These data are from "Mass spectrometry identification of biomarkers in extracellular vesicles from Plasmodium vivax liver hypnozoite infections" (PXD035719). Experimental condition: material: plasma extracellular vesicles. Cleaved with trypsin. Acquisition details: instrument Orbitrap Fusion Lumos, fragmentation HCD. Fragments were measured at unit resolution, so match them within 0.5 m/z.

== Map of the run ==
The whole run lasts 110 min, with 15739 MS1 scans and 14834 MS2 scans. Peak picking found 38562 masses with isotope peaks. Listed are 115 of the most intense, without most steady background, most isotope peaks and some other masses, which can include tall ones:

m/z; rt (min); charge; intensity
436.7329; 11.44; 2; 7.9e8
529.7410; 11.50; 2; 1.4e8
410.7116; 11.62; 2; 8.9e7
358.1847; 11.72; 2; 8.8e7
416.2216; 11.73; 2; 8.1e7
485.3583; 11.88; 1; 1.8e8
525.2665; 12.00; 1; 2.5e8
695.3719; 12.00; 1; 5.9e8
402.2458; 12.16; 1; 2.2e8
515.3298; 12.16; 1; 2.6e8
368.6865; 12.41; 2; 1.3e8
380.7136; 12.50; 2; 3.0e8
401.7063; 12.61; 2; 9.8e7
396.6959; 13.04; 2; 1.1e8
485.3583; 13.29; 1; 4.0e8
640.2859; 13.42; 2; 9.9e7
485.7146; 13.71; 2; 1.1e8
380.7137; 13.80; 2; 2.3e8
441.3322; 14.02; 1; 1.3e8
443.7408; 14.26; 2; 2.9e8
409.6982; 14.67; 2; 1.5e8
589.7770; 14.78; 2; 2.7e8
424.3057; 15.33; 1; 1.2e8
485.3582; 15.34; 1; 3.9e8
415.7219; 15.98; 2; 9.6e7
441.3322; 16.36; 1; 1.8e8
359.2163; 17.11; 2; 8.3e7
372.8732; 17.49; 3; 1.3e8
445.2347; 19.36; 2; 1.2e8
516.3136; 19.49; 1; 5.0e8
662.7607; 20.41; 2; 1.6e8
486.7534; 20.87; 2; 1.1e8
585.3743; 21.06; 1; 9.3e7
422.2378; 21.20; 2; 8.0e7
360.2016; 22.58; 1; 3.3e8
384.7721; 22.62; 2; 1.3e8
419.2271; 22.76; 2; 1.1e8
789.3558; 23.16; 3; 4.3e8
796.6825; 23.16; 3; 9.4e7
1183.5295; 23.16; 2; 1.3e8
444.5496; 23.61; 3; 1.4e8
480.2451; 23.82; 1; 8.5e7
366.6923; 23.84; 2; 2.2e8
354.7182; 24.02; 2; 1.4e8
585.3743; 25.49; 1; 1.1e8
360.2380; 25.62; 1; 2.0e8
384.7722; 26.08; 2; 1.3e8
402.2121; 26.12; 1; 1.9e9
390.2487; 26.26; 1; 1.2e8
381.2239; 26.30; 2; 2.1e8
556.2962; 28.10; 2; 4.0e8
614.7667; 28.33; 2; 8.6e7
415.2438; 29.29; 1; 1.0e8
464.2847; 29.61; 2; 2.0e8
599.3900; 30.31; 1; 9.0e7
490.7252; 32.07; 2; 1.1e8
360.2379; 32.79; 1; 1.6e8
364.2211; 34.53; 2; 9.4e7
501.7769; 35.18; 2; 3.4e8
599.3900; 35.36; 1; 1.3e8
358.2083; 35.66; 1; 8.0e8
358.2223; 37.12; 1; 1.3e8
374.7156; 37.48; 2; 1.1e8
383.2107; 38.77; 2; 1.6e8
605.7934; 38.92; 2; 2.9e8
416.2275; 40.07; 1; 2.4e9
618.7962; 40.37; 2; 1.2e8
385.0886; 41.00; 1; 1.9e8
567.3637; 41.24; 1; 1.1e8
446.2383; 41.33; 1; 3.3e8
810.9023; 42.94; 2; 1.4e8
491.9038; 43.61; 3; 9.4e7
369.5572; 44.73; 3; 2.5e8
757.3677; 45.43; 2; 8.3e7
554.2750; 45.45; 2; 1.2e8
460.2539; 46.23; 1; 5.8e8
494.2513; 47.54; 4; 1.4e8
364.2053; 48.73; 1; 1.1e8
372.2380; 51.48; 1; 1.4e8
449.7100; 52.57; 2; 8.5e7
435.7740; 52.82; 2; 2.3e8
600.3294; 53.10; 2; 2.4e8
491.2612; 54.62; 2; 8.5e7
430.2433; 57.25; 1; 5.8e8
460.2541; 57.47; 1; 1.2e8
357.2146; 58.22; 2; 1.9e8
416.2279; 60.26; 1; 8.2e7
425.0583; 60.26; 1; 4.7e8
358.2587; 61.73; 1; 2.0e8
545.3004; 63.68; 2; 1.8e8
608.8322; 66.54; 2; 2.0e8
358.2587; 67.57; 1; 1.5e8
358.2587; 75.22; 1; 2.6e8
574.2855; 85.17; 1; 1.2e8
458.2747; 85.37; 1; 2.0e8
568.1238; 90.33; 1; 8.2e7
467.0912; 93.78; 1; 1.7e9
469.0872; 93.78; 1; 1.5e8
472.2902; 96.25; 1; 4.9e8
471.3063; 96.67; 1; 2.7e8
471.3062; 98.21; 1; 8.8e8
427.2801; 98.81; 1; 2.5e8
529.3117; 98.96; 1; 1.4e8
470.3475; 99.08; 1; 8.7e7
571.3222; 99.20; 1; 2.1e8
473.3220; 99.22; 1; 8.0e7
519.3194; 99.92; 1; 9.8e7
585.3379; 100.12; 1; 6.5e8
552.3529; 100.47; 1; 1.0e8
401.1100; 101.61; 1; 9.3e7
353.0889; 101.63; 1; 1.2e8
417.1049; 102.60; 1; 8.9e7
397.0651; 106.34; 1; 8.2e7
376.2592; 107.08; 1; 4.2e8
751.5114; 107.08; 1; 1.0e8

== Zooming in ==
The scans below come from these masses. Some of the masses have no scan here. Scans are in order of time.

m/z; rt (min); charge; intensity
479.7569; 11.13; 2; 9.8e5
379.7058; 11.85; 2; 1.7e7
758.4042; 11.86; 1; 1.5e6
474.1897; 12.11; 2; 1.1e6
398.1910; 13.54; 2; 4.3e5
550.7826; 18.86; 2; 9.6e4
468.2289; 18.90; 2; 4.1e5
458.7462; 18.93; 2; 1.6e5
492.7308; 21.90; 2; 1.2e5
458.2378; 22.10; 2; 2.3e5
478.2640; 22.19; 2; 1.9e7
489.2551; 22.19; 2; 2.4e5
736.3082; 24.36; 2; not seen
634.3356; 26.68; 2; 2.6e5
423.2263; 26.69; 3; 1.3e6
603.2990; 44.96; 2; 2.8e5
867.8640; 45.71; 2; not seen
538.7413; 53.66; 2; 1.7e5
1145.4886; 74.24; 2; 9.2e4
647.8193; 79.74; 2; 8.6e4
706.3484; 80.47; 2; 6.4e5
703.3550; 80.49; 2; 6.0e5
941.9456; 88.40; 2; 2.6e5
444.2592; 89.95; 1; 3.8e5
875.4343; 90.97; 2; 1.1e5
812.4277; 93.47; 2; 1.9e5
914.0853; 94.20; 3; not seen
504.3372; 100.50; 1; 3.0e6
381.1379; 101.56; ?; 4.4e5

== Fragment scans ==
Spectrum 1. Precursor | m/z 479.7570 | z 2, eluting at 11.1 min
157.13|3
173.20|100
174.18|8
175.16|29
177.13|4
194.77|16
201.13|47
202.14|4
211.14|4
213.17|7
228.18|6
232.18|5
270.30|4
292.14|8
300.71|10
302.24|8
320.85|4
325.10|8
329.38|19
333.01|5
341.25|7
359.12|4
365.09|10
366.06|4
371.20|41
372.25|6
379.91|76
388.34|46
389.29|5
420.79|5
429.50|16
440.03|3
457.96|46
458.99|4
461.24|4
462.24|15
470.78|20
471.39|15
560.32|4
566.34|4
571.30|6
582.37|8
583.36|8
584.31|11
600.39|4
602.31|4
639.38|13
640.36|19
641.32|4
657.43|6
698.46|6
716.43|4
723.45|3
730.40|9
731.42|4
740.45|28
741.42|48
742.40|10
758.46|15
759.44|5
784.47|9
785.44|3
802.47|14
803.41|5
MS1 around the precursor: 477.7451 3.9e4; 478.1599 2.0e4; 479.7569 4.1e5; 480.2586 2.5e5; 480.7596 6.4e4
Shortlist:
  TVTGPDGRR, 0.98
Peak labels: y1 (175.16), y3 (388.34), y5^2 (300.71), y6 (657.43), y6^2 (329.38), y7 (758.46), y7^2 (379.91), y8^2 (429.50), b2 (201.13), b3 (302.24), b6 (571.30), b8 (784.47), y1-H2O (157.13), y5-H2O (582.37), y5-NH3 (583.36), y6-H2O (639.38), y6-NH3 (640.36), y7-H2O (740.45), y7-NH3 (741.42), b4-H2O (341.25), a2 (173.20), precursor-H2O^2 (470.78), y3 isotope (389.29), y6-NH3 isotope (641.32), y7-NH3 isotope (742.40), y7 isotope (759.44), b8 isotope (785.44)

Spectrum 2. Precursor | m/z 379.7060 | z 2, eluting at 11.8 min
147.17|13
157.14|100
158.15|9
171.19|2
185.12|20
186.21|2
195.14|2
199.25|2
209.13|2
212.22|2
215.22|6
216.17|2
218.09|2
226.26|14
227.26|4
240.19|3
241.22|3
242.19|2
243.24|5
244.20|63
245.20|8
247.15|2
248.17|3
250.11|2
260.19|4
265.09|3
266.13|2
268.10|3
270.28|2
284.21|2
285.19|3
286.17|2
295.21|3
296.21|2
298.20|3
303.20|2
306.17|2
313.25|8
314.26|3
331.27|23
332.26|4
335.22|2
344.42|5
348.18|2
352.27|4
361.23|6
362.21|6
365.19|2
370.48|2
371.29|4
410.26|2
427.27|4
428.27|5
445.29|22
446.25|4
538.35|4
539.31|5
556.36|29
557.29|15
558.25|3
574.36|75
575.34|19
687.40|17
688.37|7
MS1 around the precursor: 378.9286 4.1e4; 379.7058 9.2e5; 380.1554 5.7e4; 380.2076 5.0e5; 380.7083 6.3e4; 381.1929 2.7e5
Shortlist:
  ALENSPK, 0.99
Peak labels: y1 (147.17), y2 (244.20), y3 (331.27), y4 (445.29), y5 (574.36), y6 (687.40), b2 (185.12), y2-H2O (226.26), y3-H2O (313.25), y4-H2O (427.27), y5-H2O (556.36), b4-H2O (410.26), a2 (157.14), y4 isotope (446.25), y5 isotope (575.34), y6 isotope (688.37)

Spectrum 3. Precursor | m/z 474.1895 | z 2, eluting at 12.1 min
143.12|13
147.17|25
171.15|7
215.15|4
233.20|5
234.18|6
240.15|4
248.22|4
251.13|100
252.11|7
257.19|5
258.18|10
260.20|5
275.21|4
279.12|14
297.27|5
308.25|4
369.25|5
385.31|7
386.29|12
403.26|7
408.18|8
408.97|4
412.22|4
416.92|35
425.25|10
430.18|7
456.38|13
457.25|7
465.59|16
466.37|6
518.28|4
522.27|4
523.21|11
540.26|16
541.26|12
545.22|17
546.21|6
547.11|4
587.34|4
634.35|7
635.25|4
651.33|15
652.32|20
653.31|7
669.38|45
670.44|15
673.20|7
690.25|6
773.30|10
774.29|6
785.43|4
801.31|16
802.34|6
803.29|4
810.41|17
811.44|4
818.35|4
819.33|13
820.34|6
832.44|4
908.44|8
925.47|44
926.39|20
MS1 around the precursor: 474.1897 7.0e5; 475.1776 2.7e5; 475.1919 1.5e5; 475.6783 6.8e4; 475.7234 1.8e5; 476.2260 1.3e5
Shortlist:
  DYEDQQK + a sodium ion in place of a proton (+21.982 Da) (site open), 0.90
Peak labels: y1 (147.17), y2 (275.21), y3 (403.26), y4 (540.26), y5 (669.38), y6 (832.44), y6^2 (416.92), b2 (279.12), b3 (408.18), b4 (545.22), b5 (673.20), b6 (801.31), y2-H2O (257.19), y2-NH3 (258.18), y3-H2O (385.31), y3-NH3 (386.29), y4-H2O (522.27), y4-NH3 (523.21), y5-H2O (651.33), y5-NH3 (652.32), a2 (251.13), a6 (773.30), b4 isotope (546.21), y5-NH3 isotope (653.31), y5 isotope (670.44), b6 isotope (802.34)

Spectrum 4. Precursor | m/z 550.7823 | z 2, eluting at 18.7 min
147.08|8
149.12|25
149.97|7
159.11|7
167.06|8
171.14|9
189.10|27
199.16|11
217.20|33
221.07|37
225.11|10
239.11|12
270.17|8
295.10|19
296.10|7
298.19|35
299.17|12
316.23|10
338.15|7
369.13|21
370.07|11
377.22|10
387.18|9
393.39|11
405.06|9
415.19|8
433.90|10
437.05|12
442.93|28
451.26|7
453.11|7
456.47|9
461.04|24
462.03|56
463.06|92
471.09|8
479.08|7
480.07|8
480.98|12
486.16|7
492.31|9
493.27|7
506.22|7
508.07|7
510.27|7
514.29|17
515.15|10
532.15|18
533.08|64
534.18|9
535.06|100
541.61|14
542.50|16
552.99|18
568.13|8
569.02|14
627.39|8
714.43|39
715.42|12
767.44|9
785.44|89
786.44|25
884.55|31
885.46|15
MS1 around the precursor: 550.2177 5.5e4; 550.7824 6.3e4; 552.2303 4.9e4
Shortlist:
  DTVASLHTEK, 0.99
Peak labels: y1 (147.08), y3 (377.22), y4 (514.29), y5 (627.39), y6 (714.43), y7 (785.44), y7^2 (393.39), y8 (884.55), y8^2 (442.93), b2 (217.20), b3 (316.23), b4 (387.18), y7-H2O (767.44), b2-H2O (199.16), b3-H2O (298.19), b4-H2O (369.13), a2 (189.10), y6 isotope (715.42), y7 isotope (786.44), y8 isotope (885.46)

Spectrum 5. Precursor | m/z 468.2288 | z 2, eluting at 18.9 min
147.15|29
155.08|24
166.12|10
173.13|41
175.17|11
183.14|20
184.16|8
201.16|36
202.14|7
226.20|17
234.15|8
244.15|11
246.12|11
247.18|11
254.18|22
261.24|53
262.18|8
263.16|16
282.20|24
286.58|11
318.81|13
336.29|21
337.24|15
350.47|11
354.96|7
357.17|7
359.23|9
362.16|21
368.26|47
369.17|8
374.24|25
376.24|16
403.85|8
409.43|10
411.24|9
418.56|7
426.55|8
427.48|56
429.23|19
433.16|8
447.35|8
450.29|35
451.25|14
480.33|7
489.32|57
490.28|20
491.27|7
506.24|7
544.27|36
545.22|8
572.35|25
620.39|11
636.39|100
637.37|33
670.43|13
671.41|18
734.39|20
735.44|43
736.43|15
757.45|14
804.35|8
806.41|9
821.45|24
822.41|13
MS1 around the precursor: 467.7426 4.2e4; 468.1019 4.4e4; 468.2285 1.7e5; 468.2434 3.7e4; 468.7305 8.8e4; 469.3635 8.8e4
Shortlist:
  EAVM(+15.99)DINK, 0.99
Peak labels: y1 (147.15), y2 (261.24), y3 (374.24), y4 (489.32), y5 (636.39), y5^2 (318.81), y6 (735.44), y6^2 (368.26), y7 (806.41), y7^2 (403.85), b2 (201.16), b4 (447.35), y2-NH3 (244.15), b2-H2O (183.14), b3-H2O (282.20), b4-H2O (429.23), b5-H2O (544.27), a2 (173.13), y4 isotope (490.28), b5-H2O isotope (545.22), y5 isotope (637.37), y6 isotope (736.43)

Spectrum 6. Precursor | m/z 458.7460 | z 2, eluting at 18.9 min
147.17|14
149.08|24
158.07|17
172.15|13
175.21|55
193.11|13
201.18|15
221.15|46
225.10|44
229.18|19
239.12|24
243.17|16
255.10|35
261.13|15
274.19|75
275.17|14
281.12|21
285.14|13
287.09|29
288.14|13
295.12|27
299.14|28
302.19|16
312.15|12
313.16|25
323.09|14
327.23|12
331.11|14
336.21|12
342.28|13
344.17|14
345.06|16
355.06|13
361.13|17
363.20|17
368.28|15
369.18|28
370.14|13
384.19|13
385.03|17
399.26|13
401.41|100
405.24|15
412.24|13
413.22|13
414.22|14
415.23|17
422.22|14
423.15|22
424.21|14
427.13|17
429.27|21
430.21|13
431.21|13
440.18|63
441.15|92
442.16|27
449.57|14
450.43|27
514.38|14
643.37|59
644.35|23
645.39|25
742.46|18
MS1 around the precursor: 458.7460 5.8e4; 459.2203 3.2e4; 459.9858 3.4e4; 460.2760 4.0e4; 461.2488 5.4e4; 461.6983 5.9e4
Shortlist:
  DRLEEVR, 0.75
  another sequence or form, 0.25
Peak labels: y1 (175.21), y2 (274.19), y5 (645.39), y6^2 (401.41), b4 (514.38), b5 (643.37), b6 (742.46), b2-NH3 (255.10), b3-NH3 (368.28), b5 isotope (644.35)

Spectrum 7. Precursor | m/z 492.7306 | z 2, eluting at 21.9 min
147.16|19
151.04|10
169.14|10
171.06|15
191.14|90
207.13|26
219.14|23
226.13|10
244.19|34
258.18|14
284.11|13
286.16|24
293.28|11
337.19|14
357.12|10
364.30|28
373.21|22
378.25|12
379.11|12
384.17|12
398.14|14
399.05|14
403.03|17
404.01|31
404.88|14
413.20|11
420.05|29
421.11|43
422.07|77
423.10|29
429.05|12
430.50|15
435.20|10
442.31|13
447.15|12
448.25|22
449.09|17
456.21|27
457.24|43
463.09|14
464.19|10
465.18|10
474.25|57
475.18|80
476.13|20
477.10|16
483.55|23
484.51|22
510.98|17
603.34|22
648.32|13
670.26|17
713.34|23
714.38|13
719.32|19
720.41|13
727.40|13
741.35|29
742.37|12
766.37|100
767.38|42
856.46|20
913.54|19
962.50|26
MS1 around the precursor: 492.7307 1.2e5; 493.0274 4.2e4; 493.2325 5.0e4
Shortlist: no reliable match

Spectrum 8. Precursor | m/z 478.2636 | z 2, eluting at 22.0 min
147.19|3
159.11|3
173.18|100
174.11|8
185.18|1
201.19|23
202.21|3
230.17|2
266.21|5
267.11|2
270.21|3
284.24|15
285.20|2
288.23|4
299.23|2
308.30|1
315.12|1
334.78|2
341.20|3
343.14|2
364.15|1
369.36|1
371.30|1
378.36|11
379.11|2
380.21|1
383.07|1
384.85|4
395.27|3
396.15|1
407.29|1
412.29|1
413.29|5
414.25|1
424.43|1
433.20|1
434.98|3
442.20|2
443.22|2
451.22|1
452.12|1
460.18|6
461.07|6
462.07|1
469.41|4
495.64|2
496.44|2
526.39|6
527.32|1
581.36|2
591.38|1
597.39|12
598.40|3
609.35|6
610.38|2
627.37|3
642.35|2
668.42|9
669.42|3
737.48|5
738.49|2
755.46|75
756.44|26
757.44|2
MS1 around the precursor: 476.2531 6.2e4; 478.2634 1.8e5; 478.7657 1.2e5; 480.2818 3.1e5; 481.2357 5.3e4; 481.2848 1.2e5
Shortlist:
  SISAALEHK, 0.99
Peak labels: y1 (147.19), y2 (284.24), y3 (413.29), y4 (526.39), y5 (597.39), y5^2 (299.23), y6 (668.42), y6^2 (334.78), y7 (755.46), y7^2 (378.36), y8^2 (434.98), b2 (201.19), b3 (288.23), y2-H2O (266.21), y3-H2O (395.27), y7-H2O (737.48), b3-H2O (270.21), b4-H2O (341.20), a2 (173.18), precursor-H2O^2 (469.41), y3-H2O isotope (396.15), y3 isotope (414.25), y4 isotope (527.32), y5 isotope (598.40), y6 isotope (669.42), y7 isotope (756.44)

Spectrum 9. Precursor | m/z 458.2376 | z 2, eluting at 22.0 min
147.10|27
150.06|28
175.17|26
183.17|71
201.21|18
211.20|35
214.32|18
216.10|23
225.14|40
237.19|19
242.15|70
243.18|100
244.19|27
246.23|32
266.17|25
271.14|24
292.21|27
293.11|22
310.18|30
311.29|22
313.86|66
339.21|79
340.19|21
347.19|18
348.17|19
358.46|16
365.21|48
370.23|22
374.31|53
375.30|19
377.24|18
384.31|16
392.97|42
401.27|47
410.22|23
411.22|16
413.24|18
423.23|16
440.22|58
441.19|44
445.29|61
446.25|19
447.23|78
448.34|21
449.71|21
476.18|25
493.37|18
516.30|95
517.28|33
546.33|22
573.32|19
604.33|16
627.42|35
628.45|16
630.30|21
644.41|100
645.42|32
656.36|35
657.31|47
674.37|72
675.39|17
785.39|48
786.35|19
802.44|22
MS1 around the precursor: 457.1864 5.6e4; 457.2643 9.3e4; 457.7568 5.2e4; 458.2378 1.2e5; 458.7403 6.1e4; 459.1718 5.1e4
Shortlist:
  LQQVHQY, 0.99
Peak labels: y2 (310.18), y3 (447.23), y4 (546.33), y5 (674.37), y6 (802.44), b2 (242.15), b3 (370.23), y2-H2O (292.21), b2-NH3 (225.14), a2 (214.32), y3 isotope (448.34), y5 isotope (675.39)

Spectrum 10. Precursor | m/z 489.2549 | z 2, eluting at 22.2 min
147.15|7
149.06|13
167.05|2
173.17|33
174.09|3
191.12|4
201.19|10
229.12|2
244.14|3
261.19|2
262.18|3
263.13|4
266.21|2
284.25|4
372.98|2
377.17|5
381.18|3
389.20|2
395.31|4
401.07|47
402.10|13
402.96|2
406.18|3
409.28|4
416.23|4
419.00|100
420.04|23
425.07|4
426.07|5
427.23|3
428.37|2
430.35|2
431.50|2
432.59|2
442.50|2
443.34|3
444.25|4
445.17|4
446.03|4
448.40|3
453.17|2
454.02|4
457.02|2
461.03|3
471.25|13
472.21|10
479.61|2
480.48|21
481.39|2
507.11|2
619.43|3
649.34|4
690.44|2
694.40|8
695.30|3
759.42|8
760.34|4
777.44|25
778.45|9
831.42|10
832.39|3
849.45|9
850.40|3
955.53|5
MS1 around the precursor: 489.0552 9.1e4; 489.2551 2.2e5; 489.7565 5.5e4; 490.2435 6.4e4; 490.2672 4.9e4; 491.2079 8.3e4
Relative to scan 8, the neutral mass is about 21.98 Da heavier. Recurring here: that scan's b2, y1 and y2. Shifted by that mass: that scan's y5 to 619.43, y6 to 690.44, y7 to 777.44.
Shortlist:
  SISAALEHK with a sodium ion in place of a proton (+21.982 Da) (unlocalised), 0.90
Peak labels: y1 (147.15), y2 (284.25), y5 (619.43), y6 (690.44), y7 (777.44), b2 (201.19), b5 (430.35), b7 (694.40), b8 (831.42), y7-H2O (759.42), a2 (173.17), precursor-H2O^2 (480.48), b7 isotope (695.30), y7 isotope (778.45), b8 isotope (832.39)

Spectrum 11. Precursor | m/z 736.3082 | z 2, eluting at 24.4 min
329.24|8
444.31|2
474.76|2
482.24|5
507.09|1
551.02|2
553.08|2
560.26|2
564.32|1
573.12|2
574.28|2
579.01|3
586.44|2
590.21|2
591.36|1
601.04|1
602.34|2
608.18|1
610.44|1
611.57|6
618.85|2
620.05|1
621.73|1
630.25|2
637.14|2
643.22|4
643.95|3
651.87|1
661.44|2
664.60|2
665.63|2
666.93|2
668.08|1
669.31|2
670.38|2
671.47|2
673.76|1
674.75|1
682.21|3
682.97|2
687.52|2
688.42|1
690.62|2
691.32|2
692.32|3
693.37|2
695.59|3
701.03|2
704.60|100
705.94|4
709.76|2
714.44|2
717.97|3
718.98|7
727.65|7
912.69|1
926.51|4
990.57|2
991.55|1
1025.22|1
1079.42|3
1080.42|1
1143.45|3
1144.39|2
Shortlist:
  GETGDVGM(+15.99)TGAEGPR with a sodium ion in place of a proton (+21.982 Da); the site is not settled, 0.40
  another sequence or form, 0.60
Peak labels: y3 (329.24), y10 (990.57), b5 (482.24), b12 (1143.45), y10 isotope (991.55), b12 isotope (1144.39)

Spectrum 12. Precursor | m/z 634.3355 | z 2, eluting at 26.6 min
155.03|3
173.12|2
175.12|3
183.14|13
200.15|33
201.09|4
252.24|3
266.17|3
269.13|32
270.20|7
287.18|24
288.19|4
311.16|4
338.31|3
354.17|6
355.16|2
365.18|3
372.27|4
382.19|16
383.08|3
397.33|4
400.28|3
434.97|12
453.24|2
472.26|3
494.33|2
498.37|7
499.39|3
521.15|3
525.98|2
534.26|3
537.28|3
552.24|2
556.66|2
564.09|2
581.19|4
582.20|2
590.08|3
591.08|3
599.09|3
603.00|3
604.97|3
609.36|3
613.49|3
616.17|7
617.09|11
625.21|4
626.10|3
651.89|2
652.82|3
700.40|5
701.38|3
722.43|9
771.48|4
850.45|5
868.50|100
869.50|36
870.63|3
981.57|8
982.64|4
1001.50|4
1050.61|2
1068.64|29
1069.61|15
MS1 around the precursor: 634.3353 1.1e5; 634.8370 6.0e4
Shortlist:
  AQSLPASDTHLK, 0.99
Peak labels: y3 (397.33), y4 (498.37), y5 (613.49), y6 (700.40), y7 (771.48), y8 (868.50), y8^2 (434.97), y9 (981.57), y10 (1068.64), b2 (200.15), b3 (287.18), b4 (400.28), y8-H2O (850.45), y10-H2O (1050.61), b2-NH3 (183.14), b3-H2O (269.13), b4-H2O (382.19), a4 (372.27), b4-H2O isotope (383.08), y4 isotope (499.39), y8 isotope (869.50), y9 isotope (982.64), y10 isotope (1069.61)

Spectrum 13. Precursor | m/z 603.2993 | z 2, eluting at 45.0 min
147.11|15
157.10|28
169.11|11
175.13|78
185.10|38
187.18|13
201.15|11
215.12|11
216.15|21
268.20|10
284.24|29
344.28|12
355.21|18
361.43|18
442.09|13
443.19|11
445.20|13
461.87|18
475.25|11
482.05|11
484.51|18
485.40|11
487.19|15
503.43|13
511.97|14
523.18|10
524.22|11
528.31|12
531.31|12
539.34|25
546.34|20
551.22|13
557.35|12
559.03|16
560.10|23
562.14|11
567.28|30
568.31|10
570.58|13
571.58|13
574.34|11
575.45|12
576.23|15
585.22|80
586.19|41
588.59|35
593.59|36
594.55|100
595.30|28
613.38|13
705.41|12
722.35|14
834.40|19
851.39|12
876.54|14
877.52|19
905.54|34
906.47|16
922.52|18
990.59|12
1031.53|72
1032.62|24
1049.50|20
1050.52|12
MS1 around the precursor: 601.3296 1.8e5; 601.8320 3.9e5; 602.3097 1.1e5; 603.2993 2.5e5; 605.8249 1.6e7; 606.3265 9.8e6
Shortlist:
  SPVAEEFRDR, 0.99
Peak labels: y1 (175.13), y5 (722.35), y6 (851.39), y7 (922.52), y7^2 (461.87), b2 (185.10), b3 (284.24), b4 (355.21), b6 (613.38), b9 (1031.53), y5-NH3 (705.41), y6-NH3 (834.40), a2 or y1-H2O (157.10), precursor-H2O^2 (594.55), b9 isotope (1032.62)

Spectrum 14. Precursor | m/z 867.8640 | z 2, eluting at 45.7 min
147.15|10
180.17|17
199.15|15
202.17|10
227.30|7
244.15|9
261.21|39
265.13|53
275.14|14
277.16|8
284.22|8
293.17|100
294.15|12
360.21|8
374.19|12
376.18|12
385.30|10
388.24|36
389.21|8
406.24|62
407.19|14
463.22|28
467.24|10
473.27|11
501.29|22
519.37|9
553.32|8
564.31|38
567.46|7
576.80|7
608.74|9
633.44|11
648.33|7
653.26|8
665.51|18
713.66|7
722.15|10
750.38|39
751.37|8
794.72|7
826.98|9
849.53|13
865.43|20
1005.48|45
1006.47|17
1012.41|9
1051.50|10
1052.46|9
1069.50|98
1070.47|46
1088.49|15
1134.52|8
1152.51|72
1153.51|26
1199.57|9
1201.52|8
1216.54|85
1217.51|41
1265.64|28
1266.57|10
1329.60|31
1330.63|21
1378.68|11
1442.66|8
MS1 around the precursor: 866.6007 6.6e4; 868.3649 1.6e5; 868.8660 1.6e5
Shortlist:
  EYLIM(+15.99)GM(+15.99)DGETSDNK, 0.99
Peak labels: y1 (147.15), y2 (261.21), y3 (376.18), y4 (463.22), y5 (564.31), y7 (750.38), y8 (865.43), y9 (1012.41), y10 (1069.50), y11 (1216.54), y11^2 (608.74), y12 (1329.60), y12^2 (665.51), y13 (1442.66), y13^2 (722.15), b2 (293.17), b3 (406.24), b4 (519.37), y2-NH3 (244.15), y10-H2O (1051.50), y11-NH3 (1199.57), b2-H2O (275.14), b3-H2O (388.24), b4-H2O (501.29), b5-H2O (648.33), a2 (265.13), b3-H2O isotope (389.21), b3 isotope (407.19), y7 isotope (751.37), y10 isotope (1070.47), y11 isotope (1217.51), y12 isotope (1330.63)

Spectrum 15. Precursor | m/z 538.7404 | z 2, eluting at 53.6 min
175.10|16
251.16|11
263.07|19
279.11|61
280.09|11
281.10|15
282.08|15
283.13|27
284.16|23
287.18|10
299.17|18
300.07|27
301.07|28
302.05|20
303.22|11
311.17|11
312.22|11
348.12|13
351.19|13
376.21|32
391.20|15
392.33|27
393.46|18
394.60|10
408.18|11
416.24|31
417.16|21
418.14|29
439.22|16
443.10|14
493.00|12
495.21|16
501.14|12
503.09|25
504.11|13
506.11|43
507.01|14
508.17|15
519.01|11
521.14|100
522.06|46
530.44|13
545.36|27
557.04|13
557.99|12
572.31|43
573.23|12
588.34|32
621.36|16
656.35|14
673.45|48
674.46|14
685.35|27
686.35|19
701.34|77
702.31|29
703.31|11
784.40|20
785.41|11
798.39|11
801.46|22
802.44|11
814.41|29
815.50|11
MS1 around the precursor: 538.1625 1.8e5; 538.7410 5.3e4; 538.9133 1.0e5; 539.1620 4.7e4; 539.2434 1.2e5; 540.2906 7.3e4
Shortlist:
  M(+15.99)DILSYM(+31.99)R, 0.40
  another sequence or form, 0.60
Peak labels: y1 (175.10), y3 (501.14), y4 (588.34), y5 (701.34), y6 (814.41), b2 (263.07), b3 (376.21), a3 (348.12), y5 isotope (702.31), y6 isotope (815.50)

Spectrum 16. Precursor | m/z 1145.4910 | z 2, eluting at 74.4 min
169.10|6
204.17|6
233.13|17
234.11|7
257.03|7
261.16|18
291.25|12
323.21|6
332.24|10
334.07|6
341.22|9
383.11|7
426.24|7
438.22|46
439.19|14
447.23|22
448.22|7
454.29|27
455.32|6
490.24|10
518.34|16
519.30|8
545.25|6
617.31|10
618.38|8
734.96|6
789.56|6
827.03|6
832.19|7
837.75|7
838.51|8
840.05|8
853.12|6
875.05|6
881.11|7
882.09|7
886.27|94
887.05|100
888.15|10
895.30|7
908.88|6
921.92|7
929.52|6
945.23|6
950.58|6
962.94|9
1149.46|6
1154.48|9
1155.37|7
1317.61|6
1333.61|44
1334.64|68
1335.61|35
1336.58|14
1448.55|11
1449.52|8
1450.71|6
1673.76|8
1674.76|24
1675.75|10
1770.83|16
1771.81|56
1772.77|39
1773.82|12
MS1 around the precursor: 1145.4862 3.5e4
Shortlist:
  M[+15.9949]LADAPPQDPSCCSGALYYGSK, 0.90
Peak labels: y3 (291.25), y4 (454.29), y5 (617.31), y13 (1335.61), y16 (1675.75), y16^2 (838.51), y17 (1772.77), y17^2 (887.05), b2 (261.16), b3 (332.24), b4 (447.23), b5 (518.34), b17 (1673.76), a2 (233.13), a5 (490.24), b4 isotope (448.22), y4 isotope (455.32), y13 isotope (1336.58), y17 isotope (1773.82)

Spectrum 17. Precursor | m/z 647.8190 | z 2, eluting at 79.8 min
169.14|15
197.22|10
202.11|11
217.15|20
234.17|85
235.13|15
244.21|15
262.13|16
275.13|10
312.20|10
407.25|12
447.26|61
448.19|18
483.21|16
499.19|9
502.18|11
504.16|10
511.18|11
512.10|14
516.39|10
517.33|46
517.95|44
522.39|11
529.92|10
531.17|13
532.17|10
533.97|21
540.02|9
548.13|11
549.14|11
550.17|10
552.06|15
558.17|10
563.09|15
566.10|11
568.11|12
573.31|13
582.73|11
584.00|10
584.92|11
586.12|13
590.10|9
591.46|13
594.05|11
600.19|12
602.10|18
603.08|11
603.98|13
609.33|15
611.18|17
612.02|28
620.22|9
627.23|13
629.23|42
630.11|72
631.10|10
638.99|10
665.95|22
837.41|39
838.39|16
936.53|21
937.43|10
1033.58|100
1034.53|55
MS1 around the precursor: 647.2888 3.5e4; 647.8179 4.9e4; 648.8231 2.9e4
Shortlist:
  NFPVDLSDYPK, 0.99
Peak labels: y2 (244.21), y3 (407.25), y4 (522.39), y5 (609.33), y7 (837.41), y8 (936.53), y9 (1033.58), y9^2 (517.33), b2 (262.13), b5 (573.31), a2 (234.17), precursor-H2O^2 (638.99), y7 isotope (838.39), y8 isotope (937.43), y9 isotope (1034.53)

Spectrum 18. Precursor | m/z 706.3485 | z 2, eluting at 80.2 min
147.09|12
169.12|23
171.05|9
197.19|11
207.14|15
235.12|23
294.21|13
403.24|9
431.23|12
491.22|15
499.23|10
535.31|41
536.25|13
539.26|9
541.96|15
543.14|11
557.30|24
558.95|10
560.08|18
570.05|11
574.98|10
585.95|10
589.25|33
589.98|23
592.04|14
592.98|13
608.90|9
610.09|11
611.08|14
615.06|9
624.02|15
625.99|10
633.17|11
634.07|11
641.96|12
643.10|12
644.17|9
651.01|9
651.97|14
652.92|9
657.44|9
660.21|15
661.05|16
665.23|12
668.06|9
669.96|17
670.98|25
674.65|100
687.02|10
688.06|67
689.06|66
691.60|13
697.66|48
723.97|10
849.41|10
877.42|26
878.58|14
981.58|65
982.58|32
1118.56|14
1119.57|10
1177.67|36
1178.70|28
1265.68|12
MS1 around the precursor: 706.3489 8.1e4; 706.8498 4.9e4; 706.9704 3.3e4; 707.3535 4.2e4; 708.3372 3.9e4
Shortlist:
  M(+15.99)SPVPDLVPGSFK, carrying a sodium ion in place of a proton (+21.982 Da) at an undetermined site, 0.90
Peak labels: y1 (147.09), y2 (294.21), y5 (535.31), y9 (981.58), y11 (1177.67), y11^2 (589.25), y12^2 (633.17), b2 (235.12), b4 (431.23), b6 (665.23), b8 (877.42), b11 (1118.56), b12 (1265.68), a2 (207.14), a4 (403.24), a8 (849.41), precursor-H2O^2 (697.66), y5 isotope (536.25), b8 isotope (878.58), y9 isotope (982.58), b11 isotope (1119.57), y11 isotope (1178.70)

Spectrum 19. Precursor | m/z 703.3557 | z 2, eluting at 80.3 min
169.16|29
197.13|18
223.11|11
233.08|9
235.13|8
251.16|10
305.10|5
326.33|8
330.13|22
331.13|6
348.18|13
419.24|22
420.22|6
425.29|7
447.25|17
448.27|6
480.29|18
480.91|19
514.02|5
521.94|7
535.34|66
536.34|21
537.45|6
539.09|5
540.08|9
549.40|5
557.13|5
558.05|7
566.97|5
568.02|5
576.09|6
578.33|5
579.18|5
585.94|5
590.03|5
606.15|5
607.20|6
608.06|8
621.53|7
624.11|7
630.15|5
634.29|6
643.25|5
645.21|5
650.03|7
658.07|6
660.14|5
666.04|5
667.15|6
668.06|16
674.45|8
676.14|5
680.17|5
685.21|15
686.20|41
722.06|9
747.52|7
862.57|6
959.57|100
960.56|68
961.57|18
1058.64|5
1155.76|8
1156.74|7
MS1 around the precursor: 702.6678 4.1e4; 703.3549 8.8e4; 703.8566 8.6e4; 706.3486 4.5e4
Shortlist:
  M(+31.99)SPVPDLVPGSFK, 0.90
Peak labels: y5 (535.34), y7 (747.52), y8 (862.57), y9 (959.57), y9^2 (480.29), y10 (1058.64), y11 (1155.76), y11^2 (578.33), b2 (251.16), b3 (348.18), b4 (447.25), b2-H2O (233.08), b3-H2O (330.13), a2 (223.11), a4 (419.24), b4 isotope (448.27), y5 isotope (536.34), y9 isotope (960.56), y11 isotope (1156.74)

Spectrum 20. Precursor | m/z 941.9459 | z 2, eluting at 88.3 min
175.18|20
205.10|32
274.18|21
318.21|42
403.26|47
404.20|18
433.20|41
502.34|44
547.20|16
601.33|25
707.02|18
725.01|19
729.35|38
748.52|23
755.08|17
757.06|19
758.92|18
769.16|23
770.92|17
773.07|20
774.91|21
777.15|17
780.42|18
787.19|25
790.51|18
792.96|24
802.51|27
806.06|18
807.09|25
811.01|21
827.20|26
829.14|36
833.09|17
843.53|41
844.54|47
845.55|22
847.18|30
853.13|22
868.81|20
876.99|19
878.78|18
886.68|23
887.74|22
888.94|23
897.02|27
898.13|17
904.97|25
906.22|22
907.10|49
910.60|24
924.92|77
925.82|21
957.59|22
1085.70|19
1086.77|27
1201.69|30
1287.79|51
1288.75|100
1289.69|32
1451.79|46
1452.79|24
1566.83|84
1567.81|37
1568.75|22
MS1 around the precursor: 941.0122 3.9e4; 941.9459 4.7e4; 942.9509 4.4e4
Shortlist:
  M(+15.99)GLDYSDEINQVVEVR, 0.99
Peak labels: y1 (175.18), y2 (274.18), y3 (403.26), y4 (502.34), y5 (601.33), y6 (729.35), y7 (843.53), y9 (1085.70), y11 (1287.79), b2 (205.10), b3 (318.21), b4 (433.20), b7-H2O (780.42), y3 isotope (404.20)

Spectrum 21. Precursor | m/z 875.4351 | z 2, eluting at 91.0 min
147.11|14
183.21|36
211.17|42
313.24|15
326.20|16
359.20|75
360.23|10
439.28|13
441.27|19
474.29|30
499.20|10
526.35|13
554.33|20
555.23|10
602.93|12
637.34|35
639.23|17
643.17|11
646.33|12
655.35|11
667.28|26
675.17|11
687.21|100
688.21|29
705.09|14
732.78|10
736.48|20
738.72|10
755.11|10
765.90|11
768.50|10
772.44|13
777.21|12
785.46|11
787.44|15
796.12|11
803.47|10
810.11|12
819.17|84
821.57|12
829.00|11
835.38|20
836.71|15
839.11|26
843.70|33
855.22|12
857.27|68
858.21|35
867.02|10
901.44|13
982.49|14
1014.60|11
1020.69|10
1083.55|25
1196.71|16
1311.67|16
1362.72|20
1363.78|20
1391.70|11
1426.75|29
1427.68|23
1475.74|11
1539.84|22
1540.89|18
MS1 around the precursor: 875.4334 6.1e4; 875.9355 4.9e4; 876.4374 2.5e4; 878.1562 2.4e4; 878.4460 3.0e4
Shortlist:
  IPIDDLTM(+15.99)VVYDPDK, 0.99
Peak labels: y1 (147.11), y3 (359.20), y4 (474.29), y5 (637.34), y6 (736.48), y7 (835.38), y8 (982.49), y9 (1083.55), y10 (1196.71), y11 (1311.67), y12 (1426.75), y13 (1539.84), y14^2 (819.17), b2 (211.17), b4 (439.28), b5 (554.33), b6 (667.28), b7 (768.50), b9 (1014.60), b12 (1391.70), y14-H2O^2 (810.11), a2 (183.21), a5 (526.35), y3 isotope (360.23), y12 isotope (1427.68), y13 isotope (1540.89)

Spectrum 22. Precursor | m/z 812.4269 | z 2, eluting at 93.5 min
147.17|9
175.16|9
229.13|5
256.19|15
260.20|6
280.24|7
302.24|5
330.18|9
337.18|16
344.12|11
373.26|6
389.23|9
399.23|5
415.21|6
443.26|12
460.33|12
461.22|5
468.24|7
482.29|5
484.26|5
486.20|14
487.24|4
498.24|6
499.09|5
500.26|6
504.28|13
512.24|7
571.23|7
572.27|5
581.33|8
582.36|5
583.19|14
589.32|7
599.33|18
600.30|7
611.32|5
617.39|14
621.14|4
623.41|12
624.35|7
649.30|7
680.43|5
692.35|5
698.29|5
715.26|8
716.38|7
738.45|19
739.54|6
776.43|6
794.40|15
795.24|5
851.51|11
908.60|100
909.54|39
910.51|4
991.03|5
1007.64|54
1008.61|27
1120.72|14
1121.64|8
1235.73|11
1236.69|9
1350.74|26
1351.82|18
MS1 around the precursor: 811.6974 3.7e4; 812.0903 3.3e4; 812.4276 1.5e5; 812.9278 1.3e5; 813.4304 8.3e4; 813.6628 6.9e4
Shortlist:
  SSVDDLVGIDYSLLK, 0.99
Peak labels: y2 (260.20), y3 (373.26), y4 (460.33), y5 (623.41), y6 (738.45), y7 (851.51), y8 (908.60), y9 (1007.64), y10 (1120.72), y11 (1235.73), y12 (1350.74), b2 (175.16), b4 (389.23), b5 (504.28), b6 (617.39), y4-NH3 (443.26), b3-H2O (256.19), b5-H2O (486.20), b6-H2O (599.33), b7-H2O (698.29), a6 (589.32), y1 or a2 (147.17), y4 isotope (461.22), y6 isotope (739.54), y8 isotope (909.54), y9 isotope (1008.61), y10 isotope (1121.64), y11 isotope (1236.69), y12 isotope (1351.82)

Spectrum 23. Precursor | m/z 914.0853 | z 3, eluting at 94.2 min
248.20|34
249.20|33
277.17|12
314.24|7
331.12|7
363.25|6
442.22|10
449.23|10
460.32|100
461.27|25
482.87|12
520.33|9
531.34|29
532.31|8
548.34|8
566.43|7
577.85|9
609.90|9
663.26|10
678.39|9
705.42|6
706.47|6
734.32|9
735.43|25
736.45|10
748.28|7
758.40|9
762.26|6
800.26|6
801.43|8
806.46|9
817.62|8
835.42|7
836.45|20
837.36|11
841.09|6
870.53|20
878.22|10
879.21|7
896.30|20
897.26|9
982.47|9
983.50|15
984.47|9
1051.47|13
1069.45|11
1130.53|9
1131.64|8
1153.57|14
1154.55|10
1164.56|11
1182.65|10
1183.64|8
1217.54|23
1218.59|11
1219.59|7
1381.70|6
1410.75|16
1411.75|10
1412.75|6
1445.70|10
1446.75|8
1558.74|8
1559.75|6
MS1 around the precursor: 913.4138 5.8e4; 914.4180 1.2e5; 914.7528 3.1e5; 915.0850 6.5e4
Shortlist:
  YLGDVDATM(+15.99)SILDISMM(+31.99)TGFAPDTK, 0.50
  YLGDVDATM(+15.99)SILDISM(+31.99)MTGFAPDTK, 0.40
Peak labels (top candidate): y2 (248.20), y3 (363.25), y4 (460.32), y5 (531.34), y6 (678.39), y7 (735.43), y8 (836.45), y10 (1130.53), y11 (1217.54), y13 (1445.70), y14 (1558.74), b2 (277.17), b4 (449.23), b5 (548.34), b6 (663.26), b7 (734.32), b8 (835.42), b9 (982.47), b10 (1069.45), b11 (1182.65), b13 (1410.75), b14^2 (762.26), y4-H2O (442.22), b10-H2O (1051.47), b11-H2O (1164.56), a5 (520.33), y4 isotope (461.27), y5 isotope (532.31), y7 isotope (736.45), y8 isotope (837.36), y10 isotope (1131.64), b11 isotope (1183.64), y11 isotope (1218.59), b13 isotope (1411.75), y13 isotope (1446.75), y14 isotope (1559.75)

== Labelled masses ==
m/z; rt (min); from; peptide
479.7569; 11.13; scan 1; TVTGPDGRR
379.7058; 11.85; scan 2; ALENSPK
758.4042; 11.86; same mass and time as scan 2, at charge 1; ALENSPK
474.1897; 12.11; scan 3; DYEDQQK plus a sodium ion in place of a proton (+21.982 Da), site not determined
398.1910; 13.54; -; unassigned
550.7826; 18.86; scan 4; DTVASLHTEK
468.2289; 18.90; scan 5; EAVM(+15.99)DINK
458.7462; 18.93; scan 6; DRLEEVR (uncertain)
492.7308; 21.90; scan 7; unassigned
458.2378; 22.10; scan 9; LQQVHQY
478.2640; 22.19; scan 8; SISAALEHK
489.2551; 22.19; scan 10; SISAALEHK + a sodium ion in place of a proton (+21.982 Da) (site open)
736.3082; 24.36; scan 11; GETGDVGM(+15.99)TGAEGPR, carrying a sodium ion in place of a proton (+21.982 Da) at an undetermined site (only a guess)
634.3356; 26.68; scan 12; AQSLPASDTHLK
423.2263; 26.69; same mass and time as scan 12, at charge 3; AQSLPASDTHLK
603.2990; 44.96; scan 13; SPVAEEFRDR
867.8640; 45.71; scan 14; EYLIM(+15.99)GM(+15.99)DGETSDNK
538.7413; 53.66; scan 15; M(+15.99)DILSYM(+31.99)R (only a guess)
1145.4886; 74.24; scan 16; M[+15.9949]LADAPPQDPSCCSGALYYGSK
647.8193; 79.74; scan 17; NFPVDLSDYPK
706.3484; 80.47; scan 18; M(+15.99)SPVPDLVPGSFK with a sodium ion in place of a proton (+21.982 Da); the site is not settled
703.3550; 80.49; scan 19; M(+31.99)SPVPDLVPGSFK
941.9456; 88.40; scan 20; M(+15.99)GLDYSDEINQVVEVR
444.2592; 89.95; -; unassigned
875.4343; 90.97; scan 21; IPIDDLTM(+15.99)VVYDPDK
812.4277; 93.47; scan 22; SSVDDLVGIDYSLLK
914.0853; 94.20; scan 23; YLGDVDATM(+15.99)SILDISMM(+31.99)TGFAPDTK (site uncertain)
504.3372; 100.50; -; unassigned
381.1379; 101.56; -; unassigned